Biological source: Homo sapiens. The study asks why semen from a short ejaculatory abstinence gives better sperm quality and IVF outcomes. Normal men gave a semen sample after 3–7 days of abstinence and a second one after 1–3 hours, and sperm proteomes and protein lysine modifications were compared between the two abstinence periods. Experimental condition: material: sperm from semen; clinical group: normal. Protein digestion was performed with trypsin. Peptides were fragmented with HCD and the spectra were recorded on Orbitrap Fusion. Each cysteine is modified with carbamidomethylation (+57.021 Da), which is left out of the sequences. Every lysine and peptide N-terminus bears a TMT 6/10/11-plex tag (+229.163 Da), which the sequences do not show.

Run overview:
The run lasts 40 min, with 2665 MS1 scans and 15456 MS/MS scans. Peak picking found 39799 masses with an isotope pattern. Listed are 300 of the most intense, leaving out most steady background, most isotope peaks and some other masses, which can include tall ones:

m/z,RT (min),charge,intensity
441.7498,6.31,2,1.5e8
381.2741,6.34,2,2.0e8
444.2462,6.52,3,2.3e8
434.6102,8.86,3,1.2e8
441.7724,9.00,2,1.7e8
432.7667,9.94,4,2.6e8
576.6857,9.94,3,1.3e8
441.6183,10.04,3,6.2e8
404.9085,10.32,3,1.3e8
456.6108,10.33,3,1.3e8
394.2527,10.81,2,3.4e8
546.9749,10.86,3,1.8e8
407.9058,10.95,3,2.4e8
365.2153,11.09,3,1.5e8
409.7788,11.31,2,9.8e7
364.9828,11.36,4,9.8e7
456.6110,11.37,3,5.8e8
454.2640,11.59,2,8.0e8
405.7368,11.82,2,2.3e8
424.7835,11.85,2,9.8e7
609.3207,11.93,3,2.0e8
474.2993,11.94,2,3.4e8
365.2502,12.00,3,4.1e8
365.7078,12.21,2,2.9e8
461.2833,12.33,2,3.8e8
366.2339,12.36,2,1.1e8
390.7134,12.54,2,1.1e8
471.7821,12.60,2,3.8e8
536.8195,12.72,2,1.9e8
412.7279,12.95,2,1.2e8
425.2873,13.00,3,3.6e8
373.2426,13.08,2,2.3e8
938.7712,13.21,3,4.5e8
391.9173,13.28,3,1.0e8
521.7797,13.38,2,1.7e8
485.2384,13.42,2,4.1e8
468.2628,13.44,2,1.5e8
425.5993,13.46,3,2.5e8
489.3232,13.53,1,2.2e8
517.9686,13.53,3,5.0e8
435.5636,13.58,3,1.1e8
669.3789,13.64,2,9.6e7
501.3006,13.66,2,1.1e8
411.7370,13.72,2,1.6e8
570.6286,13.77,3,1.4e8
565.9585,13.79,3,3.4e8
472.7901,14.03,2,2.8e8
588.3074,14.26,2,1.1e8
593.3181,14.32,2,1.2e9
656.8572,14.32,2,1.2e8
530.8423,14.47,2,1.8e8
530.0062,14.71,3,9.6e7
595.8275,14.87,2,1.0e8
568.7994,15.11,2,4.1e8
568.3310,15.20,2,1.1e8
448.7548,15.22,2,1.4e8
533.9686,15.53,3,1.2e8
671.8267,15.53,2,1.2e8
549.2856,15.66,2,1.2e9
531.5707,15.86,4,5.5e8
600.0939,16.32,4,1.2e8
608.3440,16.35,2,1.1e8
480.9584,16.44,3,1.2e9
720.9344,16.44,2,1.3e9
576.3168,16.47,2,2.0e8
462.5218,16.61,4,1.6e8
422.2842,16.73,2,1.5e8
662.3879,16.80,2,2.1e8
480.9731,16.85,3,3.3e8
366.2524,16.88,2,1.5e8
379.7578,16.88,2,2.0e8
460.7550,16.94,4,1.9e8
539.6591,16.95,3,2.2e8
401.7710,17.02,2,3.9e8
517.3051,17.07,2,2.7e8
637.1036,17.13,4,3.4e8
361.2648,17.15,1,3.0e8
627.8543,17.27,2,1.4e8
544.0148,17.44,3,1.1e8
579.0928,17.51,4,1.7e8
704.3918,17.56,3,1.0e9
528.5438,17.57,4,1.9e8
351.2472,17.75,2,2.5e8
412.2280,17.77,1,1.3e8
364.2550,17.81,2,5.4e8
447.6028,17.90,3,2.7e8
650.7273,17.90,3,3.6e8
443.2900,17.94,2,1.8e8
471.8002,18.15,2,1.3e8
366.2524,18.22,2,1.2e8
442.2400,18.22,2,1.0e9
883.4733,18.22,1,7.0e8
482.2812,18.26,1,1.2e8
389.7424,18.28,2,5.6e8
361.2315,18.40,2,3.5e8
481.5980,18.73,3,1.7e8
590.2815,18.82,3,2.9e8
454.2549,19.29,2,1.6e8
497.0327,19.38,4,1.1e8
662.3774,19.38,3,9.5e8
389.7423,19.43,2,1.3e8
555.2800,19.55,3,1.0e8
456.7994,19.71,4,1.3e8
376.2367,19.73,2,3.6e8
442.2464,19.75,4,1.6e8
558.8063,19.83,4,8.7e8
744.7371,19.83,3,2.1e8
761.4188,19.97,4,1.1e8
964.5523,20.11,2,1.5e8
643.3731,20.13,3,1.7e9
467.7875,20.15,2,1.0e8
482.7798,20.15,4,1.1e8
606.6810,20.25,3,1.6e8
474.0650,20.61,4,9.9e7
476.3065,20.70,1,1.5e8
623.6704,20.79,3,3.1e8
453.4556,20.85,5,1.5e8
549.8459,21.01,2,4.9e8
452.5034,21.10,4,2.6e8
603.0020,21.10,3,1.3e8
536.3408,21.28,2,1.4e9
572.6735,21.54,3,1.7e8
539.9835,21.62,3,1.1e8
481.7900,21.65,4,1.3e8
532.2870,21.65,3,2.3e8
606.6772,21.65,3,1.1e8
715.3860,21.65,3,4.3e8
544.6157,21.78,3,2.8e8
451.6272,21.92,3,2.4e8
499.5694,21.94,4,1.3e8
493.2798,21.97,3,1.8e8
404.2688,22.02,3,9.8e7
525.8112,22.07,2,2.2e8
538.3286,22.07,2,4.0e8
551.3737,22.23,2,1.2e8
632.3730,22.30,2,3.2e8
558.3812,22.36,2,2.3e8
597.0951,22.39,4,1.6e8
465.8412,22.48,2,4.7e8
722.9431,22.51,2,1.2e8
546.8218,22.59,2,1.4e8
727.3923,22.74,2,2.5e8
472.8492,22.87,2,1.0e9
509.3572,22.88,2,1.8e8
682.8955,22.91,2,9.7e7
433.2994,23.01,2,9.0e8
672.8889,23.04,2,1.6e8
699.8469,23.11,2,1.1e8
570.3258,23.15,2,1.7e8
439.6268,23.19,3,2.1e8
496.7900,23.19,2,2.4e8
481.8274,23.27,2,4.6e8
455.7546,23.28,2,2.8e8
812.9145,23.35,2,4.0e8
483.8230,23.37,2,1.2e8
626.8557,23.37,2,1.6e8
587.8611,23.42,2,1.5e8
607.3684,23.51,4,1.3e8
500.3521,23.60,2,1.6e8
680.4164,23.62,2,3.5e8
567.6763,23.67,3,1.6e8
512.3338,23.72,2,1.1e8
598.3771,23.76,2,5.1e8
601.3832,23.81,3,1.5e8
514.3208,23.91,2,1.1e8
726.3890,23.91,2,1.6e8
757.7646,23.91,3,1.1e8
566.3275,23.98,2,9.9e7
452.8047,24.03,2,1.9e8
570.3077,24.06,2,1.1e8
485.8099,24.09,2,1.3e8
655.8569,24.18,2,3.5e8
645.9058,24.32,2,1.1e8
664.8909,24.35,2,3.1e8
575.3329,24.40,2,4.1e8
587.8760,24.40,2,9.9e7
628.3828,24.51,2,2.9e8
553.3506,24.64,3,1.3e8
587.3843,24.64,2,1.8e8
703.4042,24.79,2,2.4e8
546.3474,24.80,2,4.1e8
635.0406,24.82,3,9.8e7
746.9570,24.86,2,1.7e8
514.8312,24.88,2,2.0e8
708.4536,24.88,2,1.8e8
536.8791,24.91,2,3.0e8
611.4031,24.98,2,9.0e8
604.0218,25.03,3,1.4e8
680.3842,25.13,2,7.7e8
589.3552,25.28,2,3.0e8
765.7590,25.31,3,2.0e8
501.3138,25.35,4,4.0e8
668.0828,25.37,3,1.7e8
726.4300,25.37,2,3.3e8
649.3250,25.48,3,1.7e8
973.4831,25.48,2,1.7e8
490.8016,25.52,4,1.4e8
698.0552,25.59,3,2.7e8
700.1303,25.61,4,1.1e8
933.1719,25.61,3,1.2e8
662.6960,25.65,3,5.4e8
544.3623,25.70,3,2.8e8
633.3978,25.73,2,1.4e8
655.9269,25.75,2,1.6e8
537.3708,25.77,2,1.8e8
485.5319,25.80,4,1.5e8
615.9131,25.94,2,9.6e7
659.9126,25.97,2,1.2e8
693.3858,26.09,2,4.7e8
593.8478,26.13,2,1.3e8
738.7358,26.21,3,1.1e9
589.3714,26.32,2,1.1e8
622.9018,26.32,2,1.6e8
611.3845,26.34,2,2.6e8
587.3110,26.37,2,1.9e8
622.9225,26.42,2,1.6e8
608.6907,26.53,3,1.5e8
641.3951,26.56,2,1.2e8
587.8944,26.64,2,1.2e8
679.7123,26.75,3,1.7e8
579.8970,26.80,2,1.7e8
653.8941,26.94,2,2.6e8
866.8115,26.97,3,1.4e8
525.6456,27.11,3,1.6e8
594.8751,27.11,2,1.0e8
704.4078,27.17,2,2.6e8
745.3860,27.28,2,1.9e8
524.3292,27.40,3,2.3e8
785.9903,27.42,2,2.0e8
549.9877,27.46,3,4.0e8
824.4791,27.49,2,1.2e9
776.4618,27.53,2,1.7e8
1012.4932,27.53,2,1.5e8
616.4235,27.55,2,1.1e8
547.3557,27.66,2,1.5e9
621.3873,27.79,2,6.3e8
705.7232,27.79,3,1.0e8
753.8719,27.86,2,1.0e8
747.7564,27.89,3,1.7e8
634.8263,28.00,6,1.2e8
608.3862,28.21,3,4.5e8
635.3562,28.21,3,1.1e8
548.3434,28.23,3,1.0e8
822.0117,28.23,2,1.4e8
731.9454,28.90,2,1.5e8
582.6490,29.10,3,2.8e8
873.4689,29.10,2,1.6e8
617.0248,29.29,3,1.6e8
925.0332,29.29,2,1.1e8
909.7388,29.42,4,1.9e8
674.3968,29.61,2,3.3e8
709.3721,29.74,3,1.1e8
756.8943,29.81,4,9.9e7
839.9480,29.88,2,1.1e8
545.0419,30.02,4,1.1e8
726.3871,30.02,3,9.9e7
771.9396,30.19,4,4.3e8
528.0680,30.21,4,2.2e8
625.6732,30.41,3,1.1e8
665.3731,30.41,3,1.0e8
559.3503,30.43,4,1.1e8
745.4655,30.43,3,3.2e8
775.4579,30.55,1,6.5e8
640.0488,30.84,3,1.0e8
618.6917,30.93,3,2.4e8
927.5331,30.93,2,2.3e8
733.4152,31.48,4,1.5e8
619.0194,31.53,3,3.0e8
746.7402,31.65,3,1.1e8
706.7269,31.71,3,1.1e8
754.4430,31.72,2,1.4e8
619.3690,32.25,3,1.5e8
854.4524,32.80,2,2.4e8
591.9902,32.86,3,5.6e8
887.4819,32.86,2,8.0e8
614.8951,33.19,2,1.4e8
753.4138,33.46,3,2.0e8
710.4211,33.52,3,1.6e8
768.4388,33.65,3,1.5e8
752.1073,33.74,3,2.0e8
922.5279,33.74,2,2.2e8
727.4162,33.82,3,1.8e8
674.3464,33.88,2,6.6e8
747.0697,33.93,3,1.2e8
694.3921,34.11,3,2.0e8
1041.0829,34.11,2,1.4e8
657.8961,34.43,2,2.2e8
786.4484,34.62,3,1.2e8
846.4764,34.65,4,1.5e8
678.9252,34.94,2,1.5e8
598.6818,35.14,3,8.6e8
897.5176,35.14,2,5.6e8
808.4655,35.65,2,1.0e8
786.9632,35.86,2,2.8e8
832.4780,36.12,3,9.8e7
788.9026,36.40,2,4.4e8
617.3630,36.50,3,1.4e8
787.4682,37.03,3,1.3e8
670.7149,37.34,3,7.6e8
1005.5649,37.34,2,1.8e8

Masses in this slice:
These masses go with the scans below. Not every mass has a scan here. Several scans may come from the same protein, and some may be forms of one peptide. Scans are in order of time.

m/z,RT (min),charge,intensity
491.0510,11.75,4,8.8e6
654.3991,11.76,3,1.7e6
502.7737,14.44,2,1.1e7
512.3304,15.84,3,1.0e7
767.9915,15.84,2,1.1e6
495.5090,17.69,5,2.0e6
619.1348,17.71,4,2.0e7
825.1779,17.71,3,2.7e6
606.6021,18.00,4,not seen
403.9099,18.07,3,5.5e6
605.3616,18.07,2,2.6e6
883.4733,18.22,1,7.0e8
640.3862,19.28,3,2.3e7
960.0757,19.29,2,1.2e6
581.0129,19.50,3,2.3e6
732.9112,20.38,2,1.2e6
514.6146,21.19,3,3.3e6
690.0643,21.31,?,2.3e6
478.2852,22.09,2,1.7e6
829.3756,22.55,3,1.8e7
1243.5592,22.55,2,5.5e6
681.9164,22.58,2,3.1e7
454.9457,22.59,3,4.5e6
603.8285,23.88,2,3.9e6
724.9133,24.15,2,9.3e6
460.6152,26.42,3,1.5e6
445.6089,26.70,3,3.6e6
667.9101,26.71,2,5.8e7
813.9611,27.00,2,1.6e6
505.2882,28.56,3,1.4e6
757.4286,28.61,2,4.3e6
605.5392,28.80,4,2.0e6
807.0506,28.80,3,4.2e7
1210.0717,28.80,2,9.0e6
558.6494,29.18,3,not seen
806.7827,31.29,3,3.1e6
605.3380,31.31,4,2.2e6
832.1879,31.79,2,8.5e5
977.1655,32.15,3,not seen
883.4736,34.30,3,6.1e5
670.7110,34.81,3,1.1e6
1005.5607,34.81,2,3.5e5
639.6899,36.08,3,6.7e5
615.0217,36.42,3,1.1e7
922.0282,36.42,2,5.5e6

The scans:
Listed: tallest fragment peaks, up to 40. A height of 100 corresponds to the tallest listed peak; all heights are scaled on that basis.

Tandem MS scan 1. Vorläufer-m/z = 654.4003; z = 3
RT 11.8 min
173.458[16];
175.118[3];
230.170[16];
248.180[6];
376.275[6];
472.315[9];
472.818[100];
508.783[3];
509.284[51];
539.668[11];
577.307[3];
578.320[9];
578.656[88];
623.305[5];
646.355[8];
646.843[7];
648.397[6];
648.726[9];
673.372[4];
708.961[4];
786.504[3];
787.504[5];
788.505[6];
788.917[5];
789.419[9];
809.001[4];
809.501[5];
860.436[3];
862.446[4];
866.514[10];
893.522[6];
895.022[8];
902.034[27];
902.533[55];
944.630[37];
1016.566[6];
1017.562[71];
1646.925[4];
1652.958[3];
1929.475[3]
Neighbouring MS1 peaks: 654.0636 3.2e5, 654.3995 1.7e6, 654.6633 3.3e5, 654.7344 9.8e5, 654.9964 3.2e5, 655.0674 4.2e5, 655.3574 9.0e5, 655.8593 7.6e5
Shortlist: {"DAEKDPNKK": "99%"}
Identified fragments: {"cleaved tag": 230.170, "y1": 376.275, "y4(2+)": 472.818, "b5(2+)": 509.284, "y8(3+)": 539.668, "precursor-H2O(3+)": 648.397, "precursor-NH3(3+)": 648.726, "internal-AEKD": 673.372, "y6(2+)": 708.961, "y8(2+)": 809.001, "y8(2+)+i": 809.501, "b4": 902.533, "y4": 944.630, "b5": 1017.562}

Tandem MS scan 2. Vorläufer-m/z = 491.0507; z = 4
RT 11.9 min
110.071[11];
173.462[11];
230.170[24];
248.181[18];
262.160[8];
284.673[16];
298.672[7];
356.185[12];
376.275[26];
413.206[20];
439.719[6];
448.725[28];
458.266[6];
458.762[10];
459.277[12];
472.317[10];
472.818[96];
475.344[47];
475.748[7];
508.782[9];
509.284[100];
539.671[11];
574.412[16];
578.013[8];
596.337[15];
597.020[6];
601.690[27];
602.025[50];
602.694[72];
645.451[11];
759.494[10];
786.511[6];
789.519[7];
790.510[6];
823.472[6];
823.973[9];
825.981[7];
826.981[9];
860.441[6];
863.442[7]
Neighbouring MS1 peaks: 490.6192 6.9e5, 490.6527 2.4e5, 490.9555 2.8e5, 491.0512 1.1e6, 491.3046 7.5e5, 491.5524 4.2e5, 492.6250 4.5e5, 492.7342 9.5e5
The same neutral mass as scan 1, in a different charge state and at about the same time. The peaks in common include scan 1's b5(2+), y1, y4(2+) and y8(3+).
Shortlist: {"DAEKDPNKK": "80%"}
Identified fragments: {"cleaved tag": 230.170, "y1": 376.275, "y4(2+)": 472.818, "b5(2+)": 509.284, "y8(3+)": 539.671}

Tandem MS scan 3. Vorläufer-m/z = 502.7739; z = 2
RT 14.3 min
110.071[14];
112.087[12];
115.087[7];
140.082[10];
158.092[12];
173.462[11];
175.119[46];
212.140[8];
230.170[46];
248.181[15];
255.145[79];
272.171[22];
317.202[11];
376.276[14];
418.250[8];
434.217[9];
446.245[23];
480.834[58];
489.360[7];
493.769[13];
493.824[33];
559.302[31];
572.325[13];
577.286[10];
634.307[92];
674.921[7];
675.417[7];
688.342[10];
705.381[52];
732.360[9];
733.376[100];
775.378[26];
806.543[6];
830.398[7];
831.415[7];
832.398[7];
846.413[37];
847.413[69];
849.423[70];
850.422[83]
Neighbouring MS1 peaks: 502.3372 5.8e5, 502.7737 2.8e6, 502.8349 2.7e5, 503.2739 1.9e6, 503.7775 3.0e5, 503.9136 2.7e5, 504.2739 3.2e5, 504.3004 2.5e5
Shortlist: {"SEMGVPR": "99%"}
Identified fragments: {"imm(R-NH3)": 112.087, "y1-NH3": 158.092, "y1": 175.119, "cleaved tag": 230.170, "y2-NH3": 255.145, "y2": 272.171, "b1": 317.202, "a2": 418.250, "b2": 446.245, "precursor-H2O(2+)": 493.769, "y5": 559.302, "b3": 577.286, "b4": 634.307, "y6": 688.342, "a5": 705.381, "b5": 733.376}

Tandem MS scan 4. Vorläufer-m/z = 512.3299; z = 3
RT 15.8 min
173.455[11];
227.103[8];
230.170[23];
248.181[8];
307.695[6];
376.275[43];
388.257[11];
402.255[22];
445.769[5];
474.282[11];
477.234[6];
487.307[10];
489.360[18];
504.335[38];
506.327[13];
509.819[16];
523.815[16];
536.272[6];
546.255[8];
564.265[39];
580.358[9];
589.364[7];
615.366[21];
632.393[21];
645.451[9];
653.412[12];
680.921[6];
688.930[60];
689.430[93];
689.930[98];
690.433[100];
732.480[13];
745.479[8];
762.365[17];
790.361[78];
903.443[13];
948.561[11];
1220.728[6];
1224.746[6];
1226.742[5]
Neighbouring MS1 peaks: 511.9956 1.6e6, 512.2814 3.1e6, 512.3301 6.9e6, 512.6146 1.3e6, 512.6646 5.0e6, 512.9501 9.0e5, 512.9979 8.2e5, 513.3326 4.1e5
Shortlist: {"KSESGVLK": "99%"}
Identified fragments: {"cleaved tag": 230.170, "y1": 376.275, "b3(2+)": 402.255, "b4(2+)": 445.769, "b5(2+)": 474.282, "y2": 489.360, "precursor-H2O(3+)": 506.327, "b6(2+)": 523.815, "b7(2+)": 580.358, "y4": 645.451, "y5": 732.480, "y7": 948.561}

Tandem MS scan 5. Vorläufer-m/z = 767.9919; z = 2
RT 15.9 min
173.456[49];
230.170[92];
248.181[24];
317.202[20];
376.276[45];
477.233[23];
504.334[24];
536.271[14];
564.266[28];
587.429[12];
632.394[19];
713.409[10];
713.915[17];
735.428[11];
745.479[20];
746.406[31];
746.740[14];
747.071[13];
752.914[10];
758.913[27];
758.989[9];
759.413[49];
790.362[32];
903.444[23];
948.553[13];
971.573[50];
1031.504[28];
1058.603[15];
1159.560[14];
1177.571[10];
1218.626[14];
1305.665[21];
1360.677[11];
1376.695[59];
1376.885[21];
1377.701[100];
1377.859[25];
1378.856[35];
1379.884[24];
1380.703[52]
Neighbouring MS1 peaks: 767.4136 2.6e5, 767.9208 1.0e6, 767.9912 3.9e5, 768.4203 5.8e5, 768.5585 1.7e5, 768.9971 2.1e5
Shortlist: {"KSESGVLK": "90%"}
Identified fragments: {"cleaved tag": 230.170, "y1": 376.276, "b1": 587.429, "precursor-H2O(2+)": 758.989, "y7": 948.553}
Probably mixed in: SCSPELQQK/2 at m/z 767.92, with b2 477.233, y2 504.334, b3 564.266, y3 632.394, y4 745.479, b5 790.362, b6 903.444, y6 971.573, b7 1031.504, y7 1058.603, b8 1159.560

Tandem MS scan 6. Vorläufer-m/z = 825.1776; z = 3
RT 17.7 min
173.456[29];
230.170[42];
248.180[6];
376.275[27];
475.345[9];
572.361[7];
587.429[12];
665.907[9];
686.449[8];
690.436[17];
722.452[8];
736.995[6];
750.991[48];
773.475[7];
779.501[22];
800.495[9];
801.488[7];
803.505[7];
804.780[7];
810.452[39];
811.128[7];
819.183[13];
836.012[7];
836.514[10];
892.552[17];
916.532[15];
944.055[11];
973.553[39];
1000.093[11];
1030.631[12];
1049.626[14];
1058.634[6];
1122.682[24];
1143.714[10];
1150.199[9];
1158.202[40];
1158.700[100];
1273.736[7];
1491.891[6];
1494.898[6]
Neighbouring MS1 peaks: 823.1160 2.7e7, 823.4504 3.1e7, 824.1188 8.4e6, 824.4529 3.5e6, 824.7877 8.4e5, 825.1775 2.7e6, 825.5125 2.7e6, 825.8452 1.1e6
Shortlist: {"KSEAGVLKGPESQVK": "99%"}
Identified fragments: {"cleaved tag": 230.170, "y1": 376.275, "y2": 475.345, "b7(2+)": 572.361, "b1": 587.429, "y8(2+)": 665.907, "y4": 690.436, "y9(2+)": 722.452, "b8(2+)": 750.991, "b9(2+)": 779.501, "y11(2+)": 800.495, "b3": 803.505, "y12(2+)": 836.012, "y12(2+)+i": 836.514, "b11(2+)": 892.552, "y6": 916.532, "y14(2+)": 944.055, "y7": 973.553, "b13(2+)": 1000.093, "b6": 1030.631, "b14(2+)": 1049.626, "b7": 1143.714}

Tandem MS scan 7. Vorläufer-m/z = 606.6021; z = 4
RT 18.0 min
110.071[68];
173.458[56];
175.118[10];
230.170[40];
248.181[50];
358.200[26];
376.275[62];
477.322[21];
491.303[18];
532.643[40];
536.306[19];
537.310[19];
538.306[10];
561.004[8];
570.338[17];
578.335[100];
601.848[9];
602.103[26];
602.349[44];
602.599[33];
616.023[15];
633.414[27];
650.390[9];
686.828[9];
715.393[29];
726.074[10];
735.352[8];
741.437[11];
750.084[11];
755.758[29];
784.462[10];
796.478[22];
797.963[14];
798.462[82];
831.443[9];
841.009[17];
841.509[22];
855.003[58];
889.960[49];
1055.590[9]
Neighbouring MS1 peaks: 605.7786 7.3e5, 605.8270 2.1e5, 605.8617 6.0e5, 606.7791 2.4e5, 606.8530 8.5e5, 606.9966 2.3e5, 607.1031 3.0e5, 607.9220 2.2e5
Shortlist: unidentified

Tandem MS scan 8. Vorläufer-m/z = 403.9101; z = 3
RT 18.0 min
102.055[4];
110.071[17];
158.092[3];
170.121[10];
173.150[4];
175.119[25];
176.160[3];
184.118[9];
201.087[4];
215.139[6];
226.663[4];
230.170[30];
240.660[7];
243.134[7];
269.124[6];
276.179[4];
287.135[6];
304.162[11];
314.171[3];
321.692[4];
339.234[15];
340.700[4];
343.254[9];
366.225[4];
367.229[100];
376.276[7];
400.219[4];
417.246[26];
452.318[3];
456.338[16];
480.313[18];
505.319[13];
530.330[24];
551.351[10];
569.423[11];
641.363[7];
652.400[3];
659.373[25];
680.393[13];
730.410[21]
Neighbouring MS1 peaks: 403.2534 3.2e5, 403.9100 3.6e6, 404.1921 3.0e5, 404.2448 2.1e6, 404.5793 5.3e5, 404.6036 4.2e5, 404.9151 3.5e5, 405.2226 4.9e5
Shortlist: {"HIAEIIER": "99%"}
Identified fragments: {"imm(E)": 102.055, "imm(H)": 110.071, "y1-NH3": 158.092, "y1": 175.119, "b1(2+)": 184.118, "internal-AE": 201.087, "internal-EI-CO": 215.139, "cleaved tag": 230.170, "b2(2+)": 240.660, "internal-EI": 243.134, "b3(2+)": 276.179, "y2-NH3": 287.135, "y2": 304.162, "internal-IAE": 314.171, "a1": 339.234, "b4(2+)": 340.700, "b1": 367.229, "y3-NH3": 400.219, "y3": 417.246, "a2": 452.318, "b2": 480.313, "y4": 530.330, "b3": 551.351, "y5-H2O": 641.363, "a4": 652.400, "y5": 659.373, "b4": 680.393, "y6": 730.410}

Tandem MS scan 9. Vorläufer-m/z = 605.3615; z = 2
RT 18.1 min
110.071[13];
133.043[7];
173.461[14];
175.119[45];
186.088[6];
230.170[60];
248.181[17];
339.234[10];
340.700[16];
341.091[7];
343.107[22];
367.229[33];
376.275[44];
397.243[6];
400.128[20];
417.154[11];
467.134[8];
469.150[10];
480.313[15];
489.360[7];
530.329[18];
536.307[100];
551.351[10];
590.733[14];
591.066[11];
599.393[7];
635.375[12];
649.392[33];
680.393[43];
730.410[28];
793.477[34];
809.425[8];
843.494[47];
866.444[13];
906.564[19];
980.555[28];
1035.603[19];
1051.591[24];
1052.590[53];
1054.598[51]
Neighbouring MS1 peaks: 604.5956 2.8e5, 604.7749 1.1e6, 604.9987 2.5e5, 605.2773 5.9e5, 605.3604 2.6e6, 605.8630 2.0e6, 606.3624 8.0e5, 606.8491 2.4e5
Same neutral mass as scan 8, in a different charge state and at about the same time. The peaks in common include that scan's b1, b2, b3, b4, b4(2+), y1, y4 and y6.
Shortlist: {"HIAEIIER": "99%"}
Identified fragments: {"imm(H)": 110.071, "y1": 175.119, "cleaved tag": 230.170, "a1": 339.234, "b4(2+)": 340.700, "b1": 367.229, "b5(2+)": 397.243, "b2": 480.313, "y4": 530.329, "b3": 551.351, "b4": 680.393, "y6": 730.410, "b5": 793.477, "y7": 843.494, "b6": 906.564, "b7": 1035.603}

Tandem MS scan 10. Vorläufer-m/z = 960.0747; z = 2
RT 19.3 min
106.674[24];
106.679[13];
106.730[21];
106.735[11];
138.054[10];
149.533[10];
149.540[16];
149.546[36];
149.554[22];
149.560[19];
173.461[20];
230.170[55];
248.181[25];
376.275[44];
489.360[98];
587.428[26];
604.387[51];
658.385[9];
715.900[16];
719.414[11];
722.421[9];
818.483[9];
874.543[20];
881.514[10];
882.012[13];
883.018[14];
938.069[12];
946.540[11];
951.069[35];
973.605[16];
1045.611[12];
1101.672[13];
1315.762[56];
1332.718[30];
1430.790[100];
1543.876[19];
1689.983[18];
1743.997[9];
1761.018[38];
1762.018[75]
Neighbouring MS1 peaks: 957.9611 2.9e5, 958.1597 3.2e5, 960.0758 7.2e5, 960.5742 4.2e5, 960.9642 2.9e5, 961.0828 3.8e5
Shortlist: {"KGTEVQVDDIK": "99%"}
Identified fragments: {"cleaved tag": 230.170, "y1": 376.275, "y2": 489.360, "b1": 587.428, "y3": 604.387, "b8(2+)": 658.385, "b9(2+)": 715.900, "y4": 719.414, "y5": 818.483, "b4": 874.543, "y6": 946.540, "precursor-H2O(2+)": 951.069, "b5": 973.605, "y7": 1045.611, "b6": 1101.672, "b8": 1315.762, "y10": 1332.718, "b9": 1430.790, "b10": 1543.876}

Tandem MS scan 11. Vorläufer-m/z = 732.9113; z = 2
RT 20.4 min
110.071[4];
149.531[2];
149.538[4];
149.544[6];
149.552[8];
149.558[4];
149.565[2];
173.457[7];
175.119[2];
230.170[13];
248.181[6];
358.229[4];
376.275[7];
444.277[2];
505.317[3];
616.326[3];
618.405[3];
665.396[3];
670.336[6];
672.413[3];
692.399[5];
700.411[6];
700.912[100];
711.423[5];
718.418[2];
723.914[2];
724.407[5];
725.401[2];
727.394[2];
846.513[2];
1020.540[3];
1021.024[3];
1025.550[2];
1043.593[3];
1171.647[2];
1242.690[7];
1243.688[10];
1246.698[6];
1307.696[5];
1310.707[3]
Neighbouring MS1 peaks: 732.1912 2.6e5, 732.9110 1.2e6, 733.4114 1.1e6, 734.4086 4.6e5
Shortlist: {"QNM(ox)DLLEK": "90%"}
Identified fragments: {"cleaved tag": 230.170, "b1": 358.229, "y1": 376.275, "a2": 444.277, "y2": 505.317, "y3": 618.405, "b4-CH4SO": 670.336, "precursor-CH4SO(2+)": 700.912, "precursor-H2O(2+)": 723.914, "y5": 846.513, "b7-CH4SO": 1025.550, "y7-CH4SO": 1043.593}

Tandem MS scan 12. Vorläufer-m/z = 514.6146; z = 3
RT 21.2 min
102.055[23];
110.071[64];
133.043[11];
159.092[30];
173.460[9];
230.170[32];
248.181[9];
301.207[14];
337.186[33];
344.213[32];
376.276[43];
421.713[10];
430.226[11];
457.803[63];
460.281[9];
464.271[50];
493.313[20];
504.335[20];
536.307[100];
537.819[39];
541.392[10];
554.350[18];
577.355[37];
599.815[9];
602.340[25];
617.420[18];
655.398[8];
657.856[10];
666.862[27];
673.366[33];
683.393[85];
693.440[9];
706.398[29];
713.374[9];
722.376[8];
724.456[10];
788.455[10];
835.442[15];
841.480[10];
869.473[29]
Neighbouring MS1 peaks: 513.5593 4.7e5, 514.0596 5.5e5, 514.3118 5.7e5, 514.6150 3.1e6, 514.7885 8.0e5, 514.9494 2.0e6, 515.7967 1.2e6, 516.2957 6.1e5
Shortlist: {"NPLEWHCK": "99%"}
Identified fragments: {"imm(E)": 102.055, "imm(H)": 110.071, "imm(C(cam))": 133.043, "imm(W)": 159.092, "cleaved tag": 230.170, "y3(2+)": 337.186, "b1": 344.213, "y1": 376.276, "y4-NH3(2+)": 421.713, "y4(2+)": 430.226, "y2": 536.307, "b3": 554.350, "y7(2+)": 599.815, "a4": 655.398, "y3": 673.366, "b4": 683.393, "a5": 841.480, "b5": 869.473}

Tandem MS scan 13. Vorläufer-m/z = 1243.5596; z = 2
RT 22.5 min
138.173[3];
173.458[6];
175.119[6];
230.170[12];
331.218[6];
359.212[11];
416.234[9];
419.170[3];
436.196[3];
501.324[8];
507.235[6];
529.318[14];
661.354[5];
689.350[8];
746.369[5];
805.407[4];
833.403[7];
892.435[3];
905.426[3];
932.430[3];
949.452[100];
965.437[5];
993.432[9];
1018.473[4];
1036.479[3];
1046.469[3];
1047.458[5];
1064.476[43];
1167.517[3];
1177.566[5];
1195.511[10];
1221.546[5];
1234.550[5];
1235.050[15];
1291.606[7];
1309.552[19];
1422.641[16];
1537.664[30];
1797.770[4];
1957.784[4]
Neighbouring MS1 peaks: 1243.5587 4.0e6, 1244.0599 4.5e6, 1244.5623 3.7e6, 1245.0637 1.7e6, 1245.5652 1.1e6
Shortlist: {"EGICGSCAMNIN(deam)GGNTLACTR": "99%"}
Identified fragments: {"y1": 175.119, "cleaved tag": 230.170, "a1": 331.218, "b1": 359.212, "b2": 416.234, "y3-NH3": 419.170, "y3": 436.196, "a3": 501.324, "y4": 507.235, "b3": 529.318, "a4": 661.354, "b4": 689.350, "b5": 746.369, "a6": 805.407, "b6": 833.403, "y8": 892.435, "y9-NH3": 932.430, "y9": 949.452, "a7": 965.437, "b7": 993.432, "a8": 1036.479, "b8-H2O": 1046.469, "y10-NH3": 1047.458, "b8": 1064.476, "a9": 1167.517, "y11": 1177.566, "b9": 1195.511, "precursor-H2O(2+)": 1234.550, "precursor-NH3(2+)": 1235.050, "y12": 1291.606, "b10": 1309.552, "b11": 1422.641, "b12": 1537.664, "y17": 1797.770, "y18": 1957.784}

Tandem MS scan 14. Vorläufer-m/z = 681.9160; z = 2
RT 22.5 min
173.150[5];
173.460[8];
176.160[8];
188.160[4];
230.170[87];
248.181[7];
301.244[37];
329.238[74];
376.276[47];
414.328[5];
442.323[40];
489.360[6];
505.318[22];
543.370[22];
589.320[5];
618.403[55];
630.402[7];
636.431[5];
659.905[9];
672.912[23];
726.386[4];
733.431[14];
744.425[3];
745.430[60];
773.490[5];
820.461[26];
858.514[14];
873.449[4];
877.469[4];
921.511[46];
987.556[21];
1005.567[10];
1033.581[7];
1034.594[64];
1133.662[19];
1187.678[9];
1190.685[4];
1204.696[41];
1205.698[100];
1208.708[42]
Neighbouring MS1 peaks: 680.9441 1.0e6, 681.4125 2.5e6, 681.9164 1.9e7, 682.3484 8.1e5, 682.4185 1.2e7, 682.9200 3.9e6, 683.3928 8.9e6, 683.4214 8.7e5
Shortlist: {"VLTSDIEK": "99%"}
Identified fragments: {"cleaved tag": 230.170, "a1": 301.244, "b1": 329.238, "y1": 376.276, "a2": 414.328, "b2": 442.323, "y2": 505.318, "b3": 543.370, "y3": 618.403, "b4": 630.402, "precursor-H2O(2+)": 672.912, "y4": 733.431, "b5": 745.430, "y5": 820.461, "b6": 858.514, "y6": 921.511, "b7": 987.556, "y7": 1034.594}
Probably mixed in: VMEHFIK/2 at m/z 681.40, with y2 489.360, b3 589.320, y3 636.431, b4 726.386, y4 773.490, b5 873.449

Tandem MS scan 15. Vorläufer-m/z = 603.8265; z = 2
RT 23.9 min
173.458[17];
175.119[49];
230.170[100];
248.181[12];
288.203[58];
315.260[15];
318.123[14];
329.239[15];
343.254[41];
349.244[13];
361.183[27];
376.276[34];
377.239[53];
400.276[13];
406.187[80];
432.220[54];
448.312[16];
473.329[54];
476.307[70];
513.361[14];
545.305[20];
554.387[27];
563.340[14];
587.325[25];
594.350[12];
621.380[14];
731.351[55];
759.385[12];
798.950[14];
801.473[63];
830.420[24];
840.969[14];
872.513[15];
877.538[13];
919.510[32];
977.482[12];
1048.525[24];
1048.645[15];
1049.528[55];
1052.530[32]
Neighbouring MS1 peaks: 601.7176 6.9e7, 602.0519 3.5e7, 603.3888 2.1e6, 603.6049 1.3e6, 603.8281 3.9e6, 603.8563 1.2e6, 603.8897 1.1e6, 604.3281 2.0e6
Shortlist: {"FVPLDACR": "98%"}
Identified fragments: {"y1": 175.119, "cleaved tag": 230.170, "y2-NH3": 318.123, "a1": 349.244, "b1": 377.239, "y3": 406.187, "a2": 448.312, "b2": 476.307, "y6": 731.351, "b5": 801.473, "y7": 830.420, "b6": 872.513}

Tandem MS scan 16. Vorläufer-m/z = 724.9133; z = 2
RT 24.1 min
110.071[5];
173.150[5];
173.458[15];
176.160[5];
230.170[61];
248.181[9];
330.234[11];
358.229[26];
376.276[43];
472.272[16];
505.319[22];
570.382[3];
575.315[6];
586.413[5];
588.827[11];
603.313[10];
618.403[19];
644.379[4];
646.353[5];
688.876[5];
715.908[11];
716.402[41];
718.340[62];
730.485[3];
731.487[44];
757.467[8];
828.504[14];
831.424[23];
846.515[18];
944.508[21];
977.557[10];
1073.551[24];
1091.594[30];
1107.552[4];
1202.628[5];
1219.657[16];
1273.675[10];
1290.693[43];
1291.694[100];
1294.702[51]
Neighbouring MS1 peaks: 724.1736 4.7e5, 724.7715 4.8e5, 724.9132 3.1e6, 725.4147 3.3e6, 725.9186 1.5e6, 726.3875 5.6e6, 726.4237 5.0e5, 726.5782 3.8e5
Against scan 11, this peptide measures about 16.00 Da lighter. The peaks in common include scan 11's b1, y1, y2, y3 and y5.
Shortlist: {"QNMDLLEK": "99%"}
Identified fragments: {"cleaved tag": 230.170, "a1": 330.234, "b1": 358.229, "y1": 376.276, "b2": 472.272, "y2": 505.319, "a3": 575.315, "b3": 603.313, "y3": 618.403, "precursor-H2O(2+)": 715.908, "precursor-NH3(2+)": 716.402, "b4": 718.340, "y4": 731.487, "y5-H2O": 828.504, "b5": 831.424, "y5": 846.515, "b6": 944.508, "y6": 977.557, "b7": 1073.551, "y7": 1091.594}

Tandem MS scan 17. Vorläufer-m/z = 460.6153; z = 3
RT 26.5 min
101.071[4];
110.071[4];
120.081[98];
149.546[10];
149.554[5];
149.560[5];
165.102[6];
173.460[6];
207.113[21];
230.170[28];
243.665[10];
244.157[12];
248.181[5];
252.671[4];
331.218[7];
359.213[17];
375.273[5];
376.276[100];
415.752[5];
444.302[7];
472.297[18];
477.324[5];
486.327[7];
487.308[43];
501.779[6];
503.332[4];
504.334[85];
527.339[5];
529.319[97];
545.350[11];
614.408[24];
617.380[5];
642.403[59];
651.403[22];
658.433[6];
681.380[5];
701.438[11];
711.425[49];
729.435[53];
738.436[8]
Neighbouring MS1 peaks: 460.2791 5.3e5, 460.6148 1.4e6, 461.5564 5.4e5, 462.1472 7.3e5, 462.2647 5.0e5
Shortlist: {"ELGLSFQK": "99%"}
Identified fragments: {"imm(Q)": 101.071, "imm(F)": 120.081, "cleaved tag": 230.170, "y2-NH3(2+)": 244.157, "y2(2+)": 252.671, "a1": 331.218, "b1": 359.213, "y1": 376.276, "a2": 444.302, "b2": 472.297, "y2-H2O": 486.327, "y2-NH3": 487.308, "y2": 504.334, "b3": 529.319, "a4": 614.408, "b4": 642.403, "y3": 651.403, "a5": 701.438, "b5-H2O": 711.425, "b5": 729.435, "y4": 738.436}

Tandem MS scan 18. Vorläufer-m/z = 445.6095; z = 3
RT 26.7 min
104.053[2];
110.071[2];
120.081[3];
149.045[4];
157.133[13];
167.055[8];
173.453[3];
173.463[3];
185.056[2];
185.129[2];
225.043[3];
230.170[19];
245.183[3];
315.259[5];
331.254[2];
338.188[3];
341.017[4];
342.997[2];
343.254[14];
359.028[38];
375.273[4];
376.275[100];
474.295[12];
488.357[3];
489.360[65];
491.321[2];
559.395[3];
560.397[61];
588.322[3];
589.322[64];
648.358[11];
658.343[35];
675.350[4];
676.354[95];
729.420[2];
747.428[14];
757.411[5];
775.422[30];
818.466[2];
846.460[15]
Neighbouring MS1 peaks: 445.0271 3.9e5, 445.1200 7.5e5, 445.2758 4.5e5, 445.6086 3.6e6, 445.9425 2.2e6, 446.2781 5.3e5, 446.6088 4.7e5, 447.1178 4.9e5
Shortlist: {"LMDSVALK": "99%"}
Identified fragments: {"imm(M)": 104.053, "internal-AL-CO": 157.133, "internal-AL": 185.129, "cleaved tag": 230.170, "y2(2+)": 245.183, "a1": 315.259, "b1": 343.254, "y1": 376.275, "b2": 474.295, "y2": 489.360, "y3": 560.397, "b3": 589.322, "a4": 648.358, "b4-H2O": 658.343, "b4": 676.354, "a5": 747.428, "b5-H2O": 757.411, "b5": 775.422, "a6": 818.466, "b6": 846.460}

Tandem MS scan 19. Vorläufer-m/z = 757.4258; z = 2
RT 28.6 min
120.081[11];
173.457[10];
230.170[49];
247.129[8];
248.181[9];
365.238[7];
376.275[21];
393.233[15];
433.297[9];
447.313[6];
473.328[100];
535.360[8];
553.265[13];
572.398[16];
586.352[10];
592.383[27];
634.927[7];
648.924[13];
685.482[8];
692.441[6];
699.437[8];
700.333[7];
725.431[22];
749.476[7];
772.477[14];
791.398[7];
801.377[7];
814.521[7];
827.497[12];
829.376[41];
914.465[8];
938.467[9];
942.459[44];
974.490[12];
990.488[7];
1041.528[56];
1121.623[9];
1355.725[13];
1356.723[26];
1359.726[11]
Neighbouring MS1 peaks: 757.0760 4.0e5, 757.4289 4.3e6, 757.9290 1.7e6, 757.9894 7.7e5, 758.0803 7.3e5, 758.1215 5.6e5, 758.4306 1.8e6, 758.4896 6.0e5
Shortlist: {"YCFEIVPK": "99%"}
Identified fragments: {"imm(F)": 120.081, "cleaved tag": 230.170, "a1": 365.238, "y1": 376.275, "b1": 393.233, "y2": 473.328, "b2": 553.265, "y3": 572.398, "y4": 685.482, "b3": 700.333, "a4": 801.377, "y5": 814.521, "b4": 829.376, "a5": 914.465, "b5": 942.459, "b6": 1041.528, "y7": 1121.623}

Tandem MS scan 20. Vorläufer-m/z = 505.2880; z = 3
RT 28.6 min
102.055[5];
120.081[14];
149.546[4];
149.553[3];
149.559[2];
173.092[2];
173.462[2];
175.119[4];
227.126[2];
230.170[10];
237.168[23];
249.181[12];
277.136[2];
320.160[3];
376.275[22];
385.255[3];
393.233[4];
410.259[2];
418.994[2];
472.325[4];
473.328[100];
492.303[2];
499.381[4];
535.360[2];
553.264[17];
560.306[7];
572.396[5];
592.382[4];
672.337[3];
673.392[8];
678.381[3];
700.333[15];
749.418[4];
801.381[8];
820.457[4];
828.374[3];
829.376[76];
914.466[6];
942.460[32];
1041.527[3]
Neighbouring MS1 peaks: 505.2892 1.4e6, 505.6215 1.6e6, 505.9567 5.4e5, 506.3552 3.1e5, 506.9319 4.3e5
The same neutral mass as scan 19, in a different charge state and at about the same time. The peaks in common include scan 19's b2, b3, b4, b5, b6, y1, y2 and y3.
Shortlist: {"YCFEIVPK": "99%"}
Identified fragments: {"imm(E)": 102.055, "imm(F)": 120.081, "cleaved tag": 230.170, "y2(2+)": 237.168, "y1": 376.275, "b1": 393.233, "y2": 473.328, "b2": 553.264, "y3": 572.396, "a3": 672.337, "b3": 700.333, "a4": 801.381, "b4": 829.376, "a5": 914.466, "b5": 942.460, "b6": 1041.527}

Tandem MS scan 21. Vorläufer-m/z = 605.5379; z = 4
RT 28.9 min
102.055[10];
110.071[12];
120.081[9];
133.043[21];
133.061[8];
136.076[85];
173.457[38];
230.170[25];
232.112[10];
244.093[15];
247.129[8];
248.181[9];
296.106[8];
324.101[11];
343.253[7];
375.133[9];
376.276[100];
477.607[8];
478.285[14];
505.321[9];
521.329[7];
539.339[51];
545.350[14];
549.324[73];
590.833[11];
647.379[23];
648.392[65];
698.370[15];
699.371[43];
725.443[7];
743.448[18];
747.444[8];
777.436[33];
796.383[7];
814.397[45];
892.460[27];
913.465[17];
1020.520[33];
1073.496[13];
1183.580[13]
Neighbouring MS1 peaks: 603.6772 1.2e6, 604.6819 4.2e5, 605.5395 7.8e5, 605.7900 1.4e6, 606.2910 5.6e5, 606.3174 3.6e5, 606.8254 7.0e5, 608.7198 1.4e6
Shortlist: {"FTAVEDQYYCVDCYK": "99%"}
Identified fragments: {"imm(E)": 102.055, "imm(F)": 120.081, "imm(C(cam))": 133.043, "imm(Y)": 136.076, "cleaved tag": 230.170, "internal-DQ": 244.093, "internal-YC-CO": 296.106, "internal-YC": 324.101, "internal-CVD": 375.133, "y1": 376.276, "b2": 478.285, "a3": 521.329, "y2": 539.339, "b3": 549.324, "b4": 648.392, "y3": 699.371, "b5": 777.436, "y4-H2O": 796.383, "y4": 814.397, "b6": 892.460, "y5": 913.465, "b7": 1020.520, "y6": 1073.496, "b8": 1183.580}

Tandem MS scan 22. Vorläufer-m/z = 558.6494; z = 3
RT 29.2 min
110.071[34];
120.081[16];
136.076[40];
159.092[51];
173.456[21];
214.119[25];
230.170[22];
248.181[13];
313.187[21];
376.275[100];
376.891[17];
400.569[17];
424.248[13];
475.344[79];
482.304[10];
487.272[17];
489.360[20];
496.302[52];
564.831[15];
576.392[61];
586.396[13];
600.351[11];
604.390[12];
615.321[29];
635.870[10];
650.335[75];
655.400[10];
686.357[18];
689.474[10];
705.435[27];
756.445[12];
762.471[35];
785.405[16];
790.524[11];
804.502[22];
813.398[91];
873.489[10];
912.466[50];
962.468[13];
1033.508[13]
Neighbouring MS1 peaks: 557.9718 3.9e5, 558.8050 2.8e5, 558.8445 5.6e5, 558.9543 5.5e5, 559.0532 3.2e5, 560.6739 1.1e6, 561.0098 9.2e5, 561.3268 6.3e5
Shortlist: {"EGAYYVWTVK": "99%"}
Identified fragments: {"imm(Y)": 136.076, "imm(W)": 159.092, "cleaved tag": 230.170, "y1": 376.275, "y2": 475.344, "b3": 487.272, "y3": 576.392, "b4": 650.335, "y4": 762.471, "a5": 785.405, "b5": 813.398, "b6": 912.466}

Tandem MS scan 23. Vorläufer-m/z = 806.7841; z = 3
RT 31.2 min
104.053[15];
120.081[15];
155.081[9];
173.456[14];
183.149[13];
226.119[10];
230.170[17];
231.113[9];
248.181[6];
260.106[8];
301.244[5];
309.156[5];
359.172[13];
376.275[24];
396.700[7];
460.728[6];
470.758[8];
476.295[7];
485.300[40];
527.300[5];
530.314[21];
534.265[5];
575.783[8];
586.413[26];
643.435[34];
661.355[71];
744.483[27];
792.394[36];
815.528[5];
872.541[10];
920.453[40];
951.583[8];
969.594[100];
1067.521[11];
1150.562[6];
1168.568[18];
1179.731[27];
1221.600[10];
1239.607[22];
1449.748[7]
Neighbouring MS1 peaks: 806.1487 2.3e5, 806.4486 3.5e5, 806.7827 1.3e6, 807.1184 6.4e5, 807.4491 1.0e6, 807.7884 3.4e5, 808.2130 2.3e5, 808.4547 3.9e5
Shortlist: {"TAGAMMQFTAPIPGATGPIK": "99%"}
Identified fragments: {"imm(M)": 104.053, "imm(F)": 120.081, "internal-PG": 155.081, "internal-PGA": 226.119, "cleaved tag": 230.170, "internal-MQ": 260.106, "y1": 376.275, "y8-H2O(2+)": 476.295, "y8(2+)": 485.300, "b4": 530.314, "y3": 586.413, "y4": 643.435, "b5": 661.355, "y5": 744.483, "b6": 792.394, "y7": 872.541, "b7": 920.453, "y8-H2O": 951.583, "y8": 969.594, "b8": 1067.521, "b9-H2O": 1150.562, "b9": 1168.568, "y10": 1179.731, "b10-H2O": 1221.600, "b10": 1239.607, "b12": 1449.748}

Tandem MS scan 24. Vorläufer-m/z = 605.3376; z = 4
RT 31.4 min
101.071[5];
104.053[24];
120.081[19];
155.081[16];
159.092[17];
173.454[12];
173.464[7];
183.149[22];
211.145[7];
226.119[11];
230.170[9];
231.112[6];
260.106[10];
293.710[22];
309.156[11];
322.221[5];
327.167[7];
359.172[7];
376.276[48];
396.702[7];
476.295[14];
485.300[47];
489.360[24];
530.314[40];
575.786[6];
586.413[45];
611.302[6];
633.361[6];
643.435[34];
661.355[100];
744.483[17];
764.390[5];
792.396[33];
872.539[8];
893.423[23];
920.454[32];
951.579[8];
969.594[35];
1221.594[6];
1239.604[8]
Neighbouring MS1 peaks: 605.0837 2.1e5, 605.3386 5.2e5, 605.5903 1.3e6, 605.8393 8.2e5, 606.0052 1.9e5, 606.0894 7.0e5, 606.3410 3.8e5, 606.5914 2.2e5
Same neutral mass as scan 23, at another charge and at about the same time. The peaks in common include that scan's b10, y1, y3, y4, y5, y7, y8 and y8(2+).
Shortlist: {"TAGAMMQFTAPIPGATGPIK": "99%"}
Identified fragments: {"imm(Q)": 101.071, "imm(M)": 104.053, "imm(F)": 120.081, "internal-PG": 155.081, "internal-PI-CO": 183.149, "internal-PI": 211.145, "internal-PGA": 226.119, "cleaved tag": 230.170, "internal-MQ": 260.106, "y3(2+)": 293.710, "y4(2+)": 322.221, "internal-PGAT": 327.167, "y1": 376.276, "y8-H2O(2+)": 476.295, "y8(2+)": 485.300, "y2": 489.360, "b4": 530.314, "y3": 586.413, "a5": 633.361, "y4": 643.435, "b5": 661.355, "y5": 744.483, "b6": 792.396, "y7": 872.539, "b7": 920.454, "y8-H2O": 951.579, "y8": 969.594, "b10-H2O": 1221.594, "b10": 1239.604}

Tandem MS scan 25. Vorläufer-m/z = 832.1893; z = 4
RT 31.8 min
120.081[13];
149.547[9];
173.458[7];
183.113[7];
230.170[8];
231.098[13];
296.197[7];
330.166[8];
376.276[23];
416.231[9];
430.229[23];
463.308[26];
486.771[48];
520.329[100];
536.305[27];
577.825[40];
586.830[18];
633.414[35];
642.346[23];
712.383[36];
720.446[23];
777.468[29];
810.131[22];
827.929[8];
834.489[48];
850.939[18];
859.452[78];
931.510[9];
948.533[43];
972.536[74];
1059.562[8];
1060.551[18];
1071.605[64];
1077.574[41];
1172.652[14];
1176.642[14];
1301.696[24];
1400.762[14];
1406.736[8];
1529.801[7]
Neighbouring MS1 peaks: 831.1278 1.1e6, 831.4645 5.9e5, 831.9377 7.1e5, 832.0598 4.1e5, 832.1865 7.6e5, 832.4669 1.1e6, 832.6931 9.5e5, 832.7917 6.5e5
Shortlist: {"RPEQVTWAAQEQELESLREQLEGVNR picked at isotope +1": "55%"}
Identified fragments: {"cleaved tag": 230.170, "y11-NH3(2+)": 642.346, "y14-NH3(2+)": 827.929}

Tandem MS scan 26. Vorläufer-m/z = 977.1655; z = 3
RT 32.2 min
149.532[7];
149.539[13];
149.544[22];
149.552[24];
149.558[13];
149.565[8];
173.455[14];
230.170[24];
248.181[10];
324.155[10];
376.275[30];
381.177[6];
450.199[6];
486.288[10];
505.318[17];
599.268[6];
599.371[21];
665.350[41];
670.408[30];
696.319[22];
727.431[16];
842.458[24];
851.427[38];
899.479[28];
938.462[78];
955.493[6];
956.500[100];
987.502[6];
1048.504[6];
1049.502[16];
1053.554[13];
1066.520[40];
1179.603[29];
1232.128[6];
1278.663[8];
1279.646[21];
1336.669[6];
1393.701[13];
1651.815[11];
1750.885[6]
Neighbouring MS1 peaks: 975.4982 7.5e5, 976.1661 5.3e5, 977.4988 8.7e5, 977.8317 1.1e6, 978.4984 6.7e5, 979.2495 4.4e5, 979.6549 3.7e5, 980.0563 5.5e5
Shortlist: {"QQLAGN(deam)GGPPEGSLDVLQSWCEK": "99%"}
Identified fragments: {"cleaved tag": 230.170, "internal-PPE": 324.155, "y1": 376.275, "internal-GPPE": 381.177, "b2": 486.288, "y2": 505.318, "internal-PEGSLD": 599.268, "b3": 599.371, "y3": 665.350, "b4": 670.408, "b5": 727.431, "b6": 842.458, "y4": 851.427, "b7": 899.479, "y5": 938.462, "b8": 956.500, "y15(2+)": 987.502, "y6-H2O": 1048.504, "y6-NH3": 1049.502, "b9": 1053.554, "y6": 1066.520, "y7": 1179.603, "y8": 1278.663, "b11": 1279.646, "b12": 1336.669, "y9": 1393.701, "b15": 1651.815, "b16": 1750.885}

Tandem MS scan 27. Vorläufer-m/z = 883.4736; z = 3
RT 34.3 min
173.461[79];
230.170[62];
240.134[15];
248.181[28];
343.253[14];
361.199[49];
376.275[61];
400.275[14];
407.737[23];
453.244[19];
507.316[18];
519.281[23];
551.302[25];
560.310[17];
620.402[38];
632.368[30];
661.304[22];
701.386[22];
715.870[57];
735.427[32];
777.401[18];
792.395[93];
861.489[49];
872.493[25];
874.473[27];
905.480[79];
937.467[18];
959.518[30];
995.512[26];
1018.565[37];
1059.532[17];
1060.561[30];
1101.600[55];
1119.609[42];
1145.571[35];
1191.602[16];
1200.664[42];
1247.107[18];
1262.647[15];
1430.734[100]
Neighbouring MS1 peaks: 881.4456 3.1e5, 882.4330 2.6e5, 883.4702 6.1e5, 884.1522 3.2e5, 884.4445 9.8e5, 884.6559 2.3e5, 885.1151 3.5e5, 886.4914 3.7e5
Shortlist: {"SAMLCILTVPAAMTSHDLMK": "99%"}
Identified fragments: {"cleaved tag": 230.170, "internal-PAA": 240.134, "y1": 376.275, "y2": 507.316, "b3": 519.281, "y3": 620.402, "b4": 632.368, "y11(2+)": 715.870, "y4": 735.427, "b5": 792.395, "y5": 872.493, "b6": 905.480, "y6": 959.518, "b7": 1018.565, "y7": 1060.561, "b8-H2O": 1101.600, "b8": 1119.609, "y8": 1191.602, "b9-H2O": 1200.664, "y9": 1262.647, "y11": 1430.734}

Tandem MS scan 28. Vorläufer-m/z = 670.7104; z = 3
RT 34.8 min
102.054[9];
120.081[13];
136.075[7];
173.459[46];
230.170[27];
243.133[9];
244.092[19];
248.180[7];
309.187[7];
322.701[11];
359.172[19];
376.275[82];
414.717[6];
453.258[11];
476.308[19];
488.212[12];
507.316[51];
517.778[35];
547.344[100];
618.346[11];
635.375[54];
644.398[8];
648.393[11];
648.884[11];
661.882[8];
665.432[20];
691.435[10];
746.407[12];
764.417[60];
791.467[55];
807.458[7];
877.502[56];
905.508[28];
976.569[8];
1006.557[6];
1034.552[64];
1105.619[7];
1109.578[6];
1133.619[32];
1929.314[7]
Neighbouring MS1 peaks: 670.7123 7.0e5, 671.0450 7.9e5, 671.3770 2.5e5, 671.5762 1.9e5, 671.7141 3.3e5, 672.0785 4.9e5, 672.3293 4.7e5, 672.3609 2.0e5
Shortlist: {"FVAPFNEVIEQMK": "99%"}
Identified fragments: {"imm(E)": 102.054, "imm(F)": 120.081, "cleaved tag": 230.170, "internal-IE": 243.133, "internal-NE": 244.092, "internal-PFN": 359.172, "y1": 376.275, "b2": 476.308, "internal-PFNE": 488.212, "y2": 507.316, "b3": 547.344, "y3-NH3": 618.346, "y3": 635.375, "b4": 644.398, "y4-H2O": 746.407, "y4": 764.417, "b5": 791.467, "y5": 877.502, "b6": 905.508, "y6": 976.569, "a7": 1006.557, "b7": 1034.552, "y7": 1105.619, "b8": 1133.619}

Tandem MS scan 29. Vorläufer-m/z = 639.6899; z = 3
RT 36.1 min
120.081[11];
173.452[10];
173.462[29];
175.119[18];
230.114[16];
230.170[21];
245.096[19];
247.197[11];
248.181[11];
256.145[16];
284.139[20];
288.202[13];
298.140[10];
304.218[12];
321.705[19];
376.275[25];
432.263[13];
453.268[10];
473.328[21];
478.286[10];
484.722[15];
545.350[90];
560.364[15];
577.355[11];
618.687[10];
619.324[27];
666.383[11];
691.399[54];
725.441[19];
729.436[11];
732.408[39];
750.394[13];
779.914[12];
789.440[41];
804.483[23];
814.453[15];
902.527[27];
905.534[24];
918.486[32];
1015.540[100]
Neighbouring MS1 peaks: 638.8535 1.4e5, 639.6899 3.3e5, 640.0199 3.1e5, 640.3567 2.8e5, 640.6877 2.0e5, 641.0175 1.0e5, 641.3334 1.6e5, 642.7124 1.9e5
Shortlist: {"TTLPM(ox)LPWLMAEIR": "99%"}
Identified fragments: {"y1": 175.119, "cleaved tag": 230.170, "internal-PM(ox)": 245.096, "internal-PW-CO": 256.145, "internal-PW": 284.139, "y2": 288.202, "b2": 432.263, "b3": 545.350, "y5": 619.324, "b5-CH4SO": 725.441, "y6": 732.408, "b5": 789.440, "b6": 902.527, "y7": 918.486, "y8": 1015.540}

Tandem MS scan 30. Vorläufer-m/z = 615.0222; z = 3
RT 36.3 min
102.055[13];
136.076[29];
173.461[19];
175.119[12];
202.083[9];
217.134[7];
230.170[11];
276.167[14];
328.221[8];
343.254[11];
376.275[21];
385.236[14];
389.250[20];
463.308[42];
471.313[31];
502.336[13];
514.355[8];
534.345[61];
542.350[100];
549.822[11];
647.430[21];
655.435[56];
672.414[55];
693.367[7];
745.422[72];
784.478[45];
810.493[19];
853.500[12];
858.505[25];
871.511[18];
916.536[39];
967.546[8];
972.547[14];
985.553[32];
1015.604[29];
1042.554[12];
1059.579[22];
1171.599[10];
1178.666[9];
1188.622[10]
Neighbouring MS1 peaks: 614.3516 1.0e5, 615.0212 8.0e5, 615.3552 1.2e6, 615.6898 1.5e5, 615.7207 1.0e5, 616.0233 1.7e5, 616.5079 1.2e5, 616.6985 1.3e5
Shortlist: {"IQALESNLENLLTR": "99%"}
Identified fragments: {"imm(E)": 102.055, "y1": 175.119, "internal-SN": 202.083, "cleaved tag": 230.170, "y2": 276.167, "internal-LLT": 328.221, "b1": 343.254, "y3": 389.250, "b2": 471.313, "y4": 502.336, "a3": 514.355, "b3": 542.350, "b4": 655.435, "y6": 745.422, "b5": 784.478, "b6-H2O": 853.500, "y7": 858.505, "b6": 871.511, "b7-H2O": 967.546, "y8": 972.547, "b7": 985.553, "y9-NH3": 1042.554, "y9": 1059.579, "y10-NH3": 1171.599, "y10": 1188.622}

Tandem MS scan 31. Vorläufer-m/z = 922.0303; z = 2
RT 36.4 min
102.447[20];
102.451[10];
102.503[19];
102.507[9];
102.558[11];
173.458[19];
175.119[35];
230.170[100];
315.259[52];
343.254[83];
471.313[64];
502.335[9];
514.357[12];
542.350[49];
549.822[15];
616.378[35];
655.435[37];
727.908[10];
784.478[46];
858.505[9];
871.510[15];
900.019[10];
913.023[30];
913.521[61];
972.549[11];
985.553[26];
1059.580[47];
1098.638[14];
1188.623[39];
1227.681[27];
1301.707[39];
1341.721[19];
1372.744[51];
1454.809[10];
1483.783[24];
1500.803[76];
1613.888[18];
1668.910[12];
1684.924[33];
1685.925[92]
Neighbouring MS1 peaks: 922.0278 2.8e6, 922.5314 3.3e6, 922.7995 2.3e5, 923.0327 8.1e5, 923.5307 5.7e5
Same neutral mass as scan 30, in a different charge state and at about the same time. The peaks in common include that scan's b6, b7, y1, y4, y7, y8, y9 and y10.
Shortlist: {"IQALESNLENLLTR": "99%"}
Identified fragments: {"y1": 175.119, "cleaved tag": 230.170, "a1": 315.259, "b1": 343.254, "b2": 471.313, "y4": 502.335, "a3": 514.357, "b3": 542.350, "y5": 616.378, "b4": 655.435, "b5": 784.478, "y7": 858.505, "b6": 871.510, "precursor-H2O(2+)": 913.023, "precursor-NH3(2+)": 913.521, "y8": 972.549, "b7": 985.553, "y9": 1059.580, "b8": 1098.638, "y10": 1188.623, "b9": 1227.681, "y11": 1301.707, "b10": 1341.721, "y12": 1372.744, "b11": 1454.809, "y13-NH3": 1483.783, "y13": 1500.803}

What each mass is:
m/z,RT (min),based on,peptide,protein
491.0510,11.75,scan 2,DAEKDPNKK (uncertain),"TSBP1, if the peptide is right"
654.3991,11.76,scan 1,DAEKDPNKK,TSBP1
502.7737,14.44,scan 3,SEMGVPR,TSBP1
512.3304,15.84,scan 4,KSESGVLK,TSBP1
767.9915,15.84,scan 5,KSESGVLK,TSBP1
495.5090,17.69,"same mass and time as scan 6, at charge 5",KSEAGVLKGPESQVK,TSBP1
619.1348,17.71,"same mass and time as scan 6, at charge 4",KSEAGVLKGPESQVK,TSBP1
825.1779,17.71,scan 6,KSEAGVLKGPESQVK,TSBP1
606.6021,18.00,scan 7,unknown,-
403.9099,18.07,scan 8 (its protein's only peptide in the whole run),HIAEIIER,IFT70B (or a close relative) (rests on one peptide)
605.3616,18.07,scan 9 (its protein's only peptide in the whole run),HIAEIIER,IFT70B (or a close relative) (rests on one peptide)
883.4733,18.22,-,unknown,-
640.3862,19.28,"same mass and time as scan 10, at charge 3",KGTEVQVDDIK,RUVBL2
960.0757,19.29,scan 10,KGTEVQVDDIK,RUVBL2
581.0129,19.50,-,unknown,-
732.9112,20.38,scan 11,QNM(ox)DLLEK,TBC1D4
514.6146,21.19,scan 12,NPLEWHCK,NF1
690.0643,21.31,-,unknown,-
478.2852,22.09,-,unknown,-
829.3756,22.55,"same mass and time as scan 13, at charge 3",EGICGSCAMNIN(deam)GGNTLACTR,SDHB
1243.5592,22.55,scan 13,EGICGSCAMNIN(deam)GGNTLACTR,SDHB
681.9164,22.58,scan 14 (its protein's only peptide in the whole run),VLTSDIEK,ME1 (rests on one peptide)
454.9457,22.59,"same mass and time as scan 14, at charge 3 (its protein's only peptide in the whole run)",VLTSDIEK,ME1 (rests on one peptide)
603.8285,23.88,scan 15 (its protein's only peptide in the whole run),FVPLDACR,STON1 (rests on one peptide)
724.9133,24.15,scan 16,QNMDLLEK,TBC1D4
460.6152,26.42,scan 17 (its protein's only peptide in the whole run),ELGLSFQK,PALS1 (rests on one peptide)
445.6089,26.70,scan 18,LMDSVALK,CZIB
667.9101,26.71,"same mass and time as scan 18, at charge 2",LMDSVALK,CZIB
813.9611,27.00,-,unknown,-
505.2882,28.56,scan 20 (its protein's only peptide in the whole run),YCFEIVPK,PTPRJ (rests on one peptide)
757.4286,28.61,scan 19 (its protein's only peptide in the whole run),YCFEIVPK,PTPRJ (rests on one peptide)
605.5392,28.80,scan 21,FTAVEDQYYCVDCYK,FHL1
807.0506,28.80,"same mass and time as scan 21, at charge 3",FTAVEDQYYCVDCYK,FHL1
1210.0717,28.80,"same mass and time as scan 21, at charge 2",FTAVEDQYYCVDCYK,FHL1
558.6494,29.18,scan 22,EGAYYVWTVK,SPATA20
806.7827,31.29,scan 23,TAGAMMQFTAPIPGATGPIK,TSBP1
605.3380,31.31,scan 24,TAGAMMQFTAPIPGATGPIK,TSBP1
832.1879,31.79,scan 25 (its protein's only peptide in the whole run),RPEQVTWAAQEQELESLREQLEGVNR picked at isotope +1 (uncertain),"CCDC22, if the peptide is right (rests on one peptide)"
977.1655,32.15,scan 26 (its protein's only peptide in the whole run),QQLAGN(deam)GGPPEGSLDVLQSWCEK,STAT5A (or a close relative) (rests on one peptide)
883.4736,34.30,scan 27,SAMLCILTVPAAMTSHDLMK,BRAP
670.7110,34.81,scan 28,FVAPFNEVIEQMK,BRAP
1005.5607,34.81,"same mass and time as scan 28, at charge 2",FVAPFNEVIEQMK,BRAP
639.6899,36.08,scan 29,TTLPM(ox)LPWLMAEIR,TBC1D4
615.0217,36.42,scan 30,IQALESNLENLLTR,TBC1D4
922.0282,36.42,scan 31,IQALESNLENLLTR,TBC1D4

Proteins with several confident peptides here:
- Scans 1, 3, 4, 5, 6, 23 and 24: 5 peptides of Testis-expressed basic protein 1 (TSBP1, Q5SRN2). These scans cover residues 132-151, 371-377, 445-459, 475-482 and 506-514 of its 563 residues. Scan 2 may belong here too.
- Scans 11, 16, 29, 30 and 31: 3 peptides of TBC1 domain family member 4 (TBC1D4, O60343). These scans cover residues 50-63, 1212-1219 and 1227-1240 of its 1298 residues.
- Scans 27 and 28: 2 peptides of BRCA1-associated protein (BRAP, Q7Z569). These scans cover residues 160-192 of its 592 residues.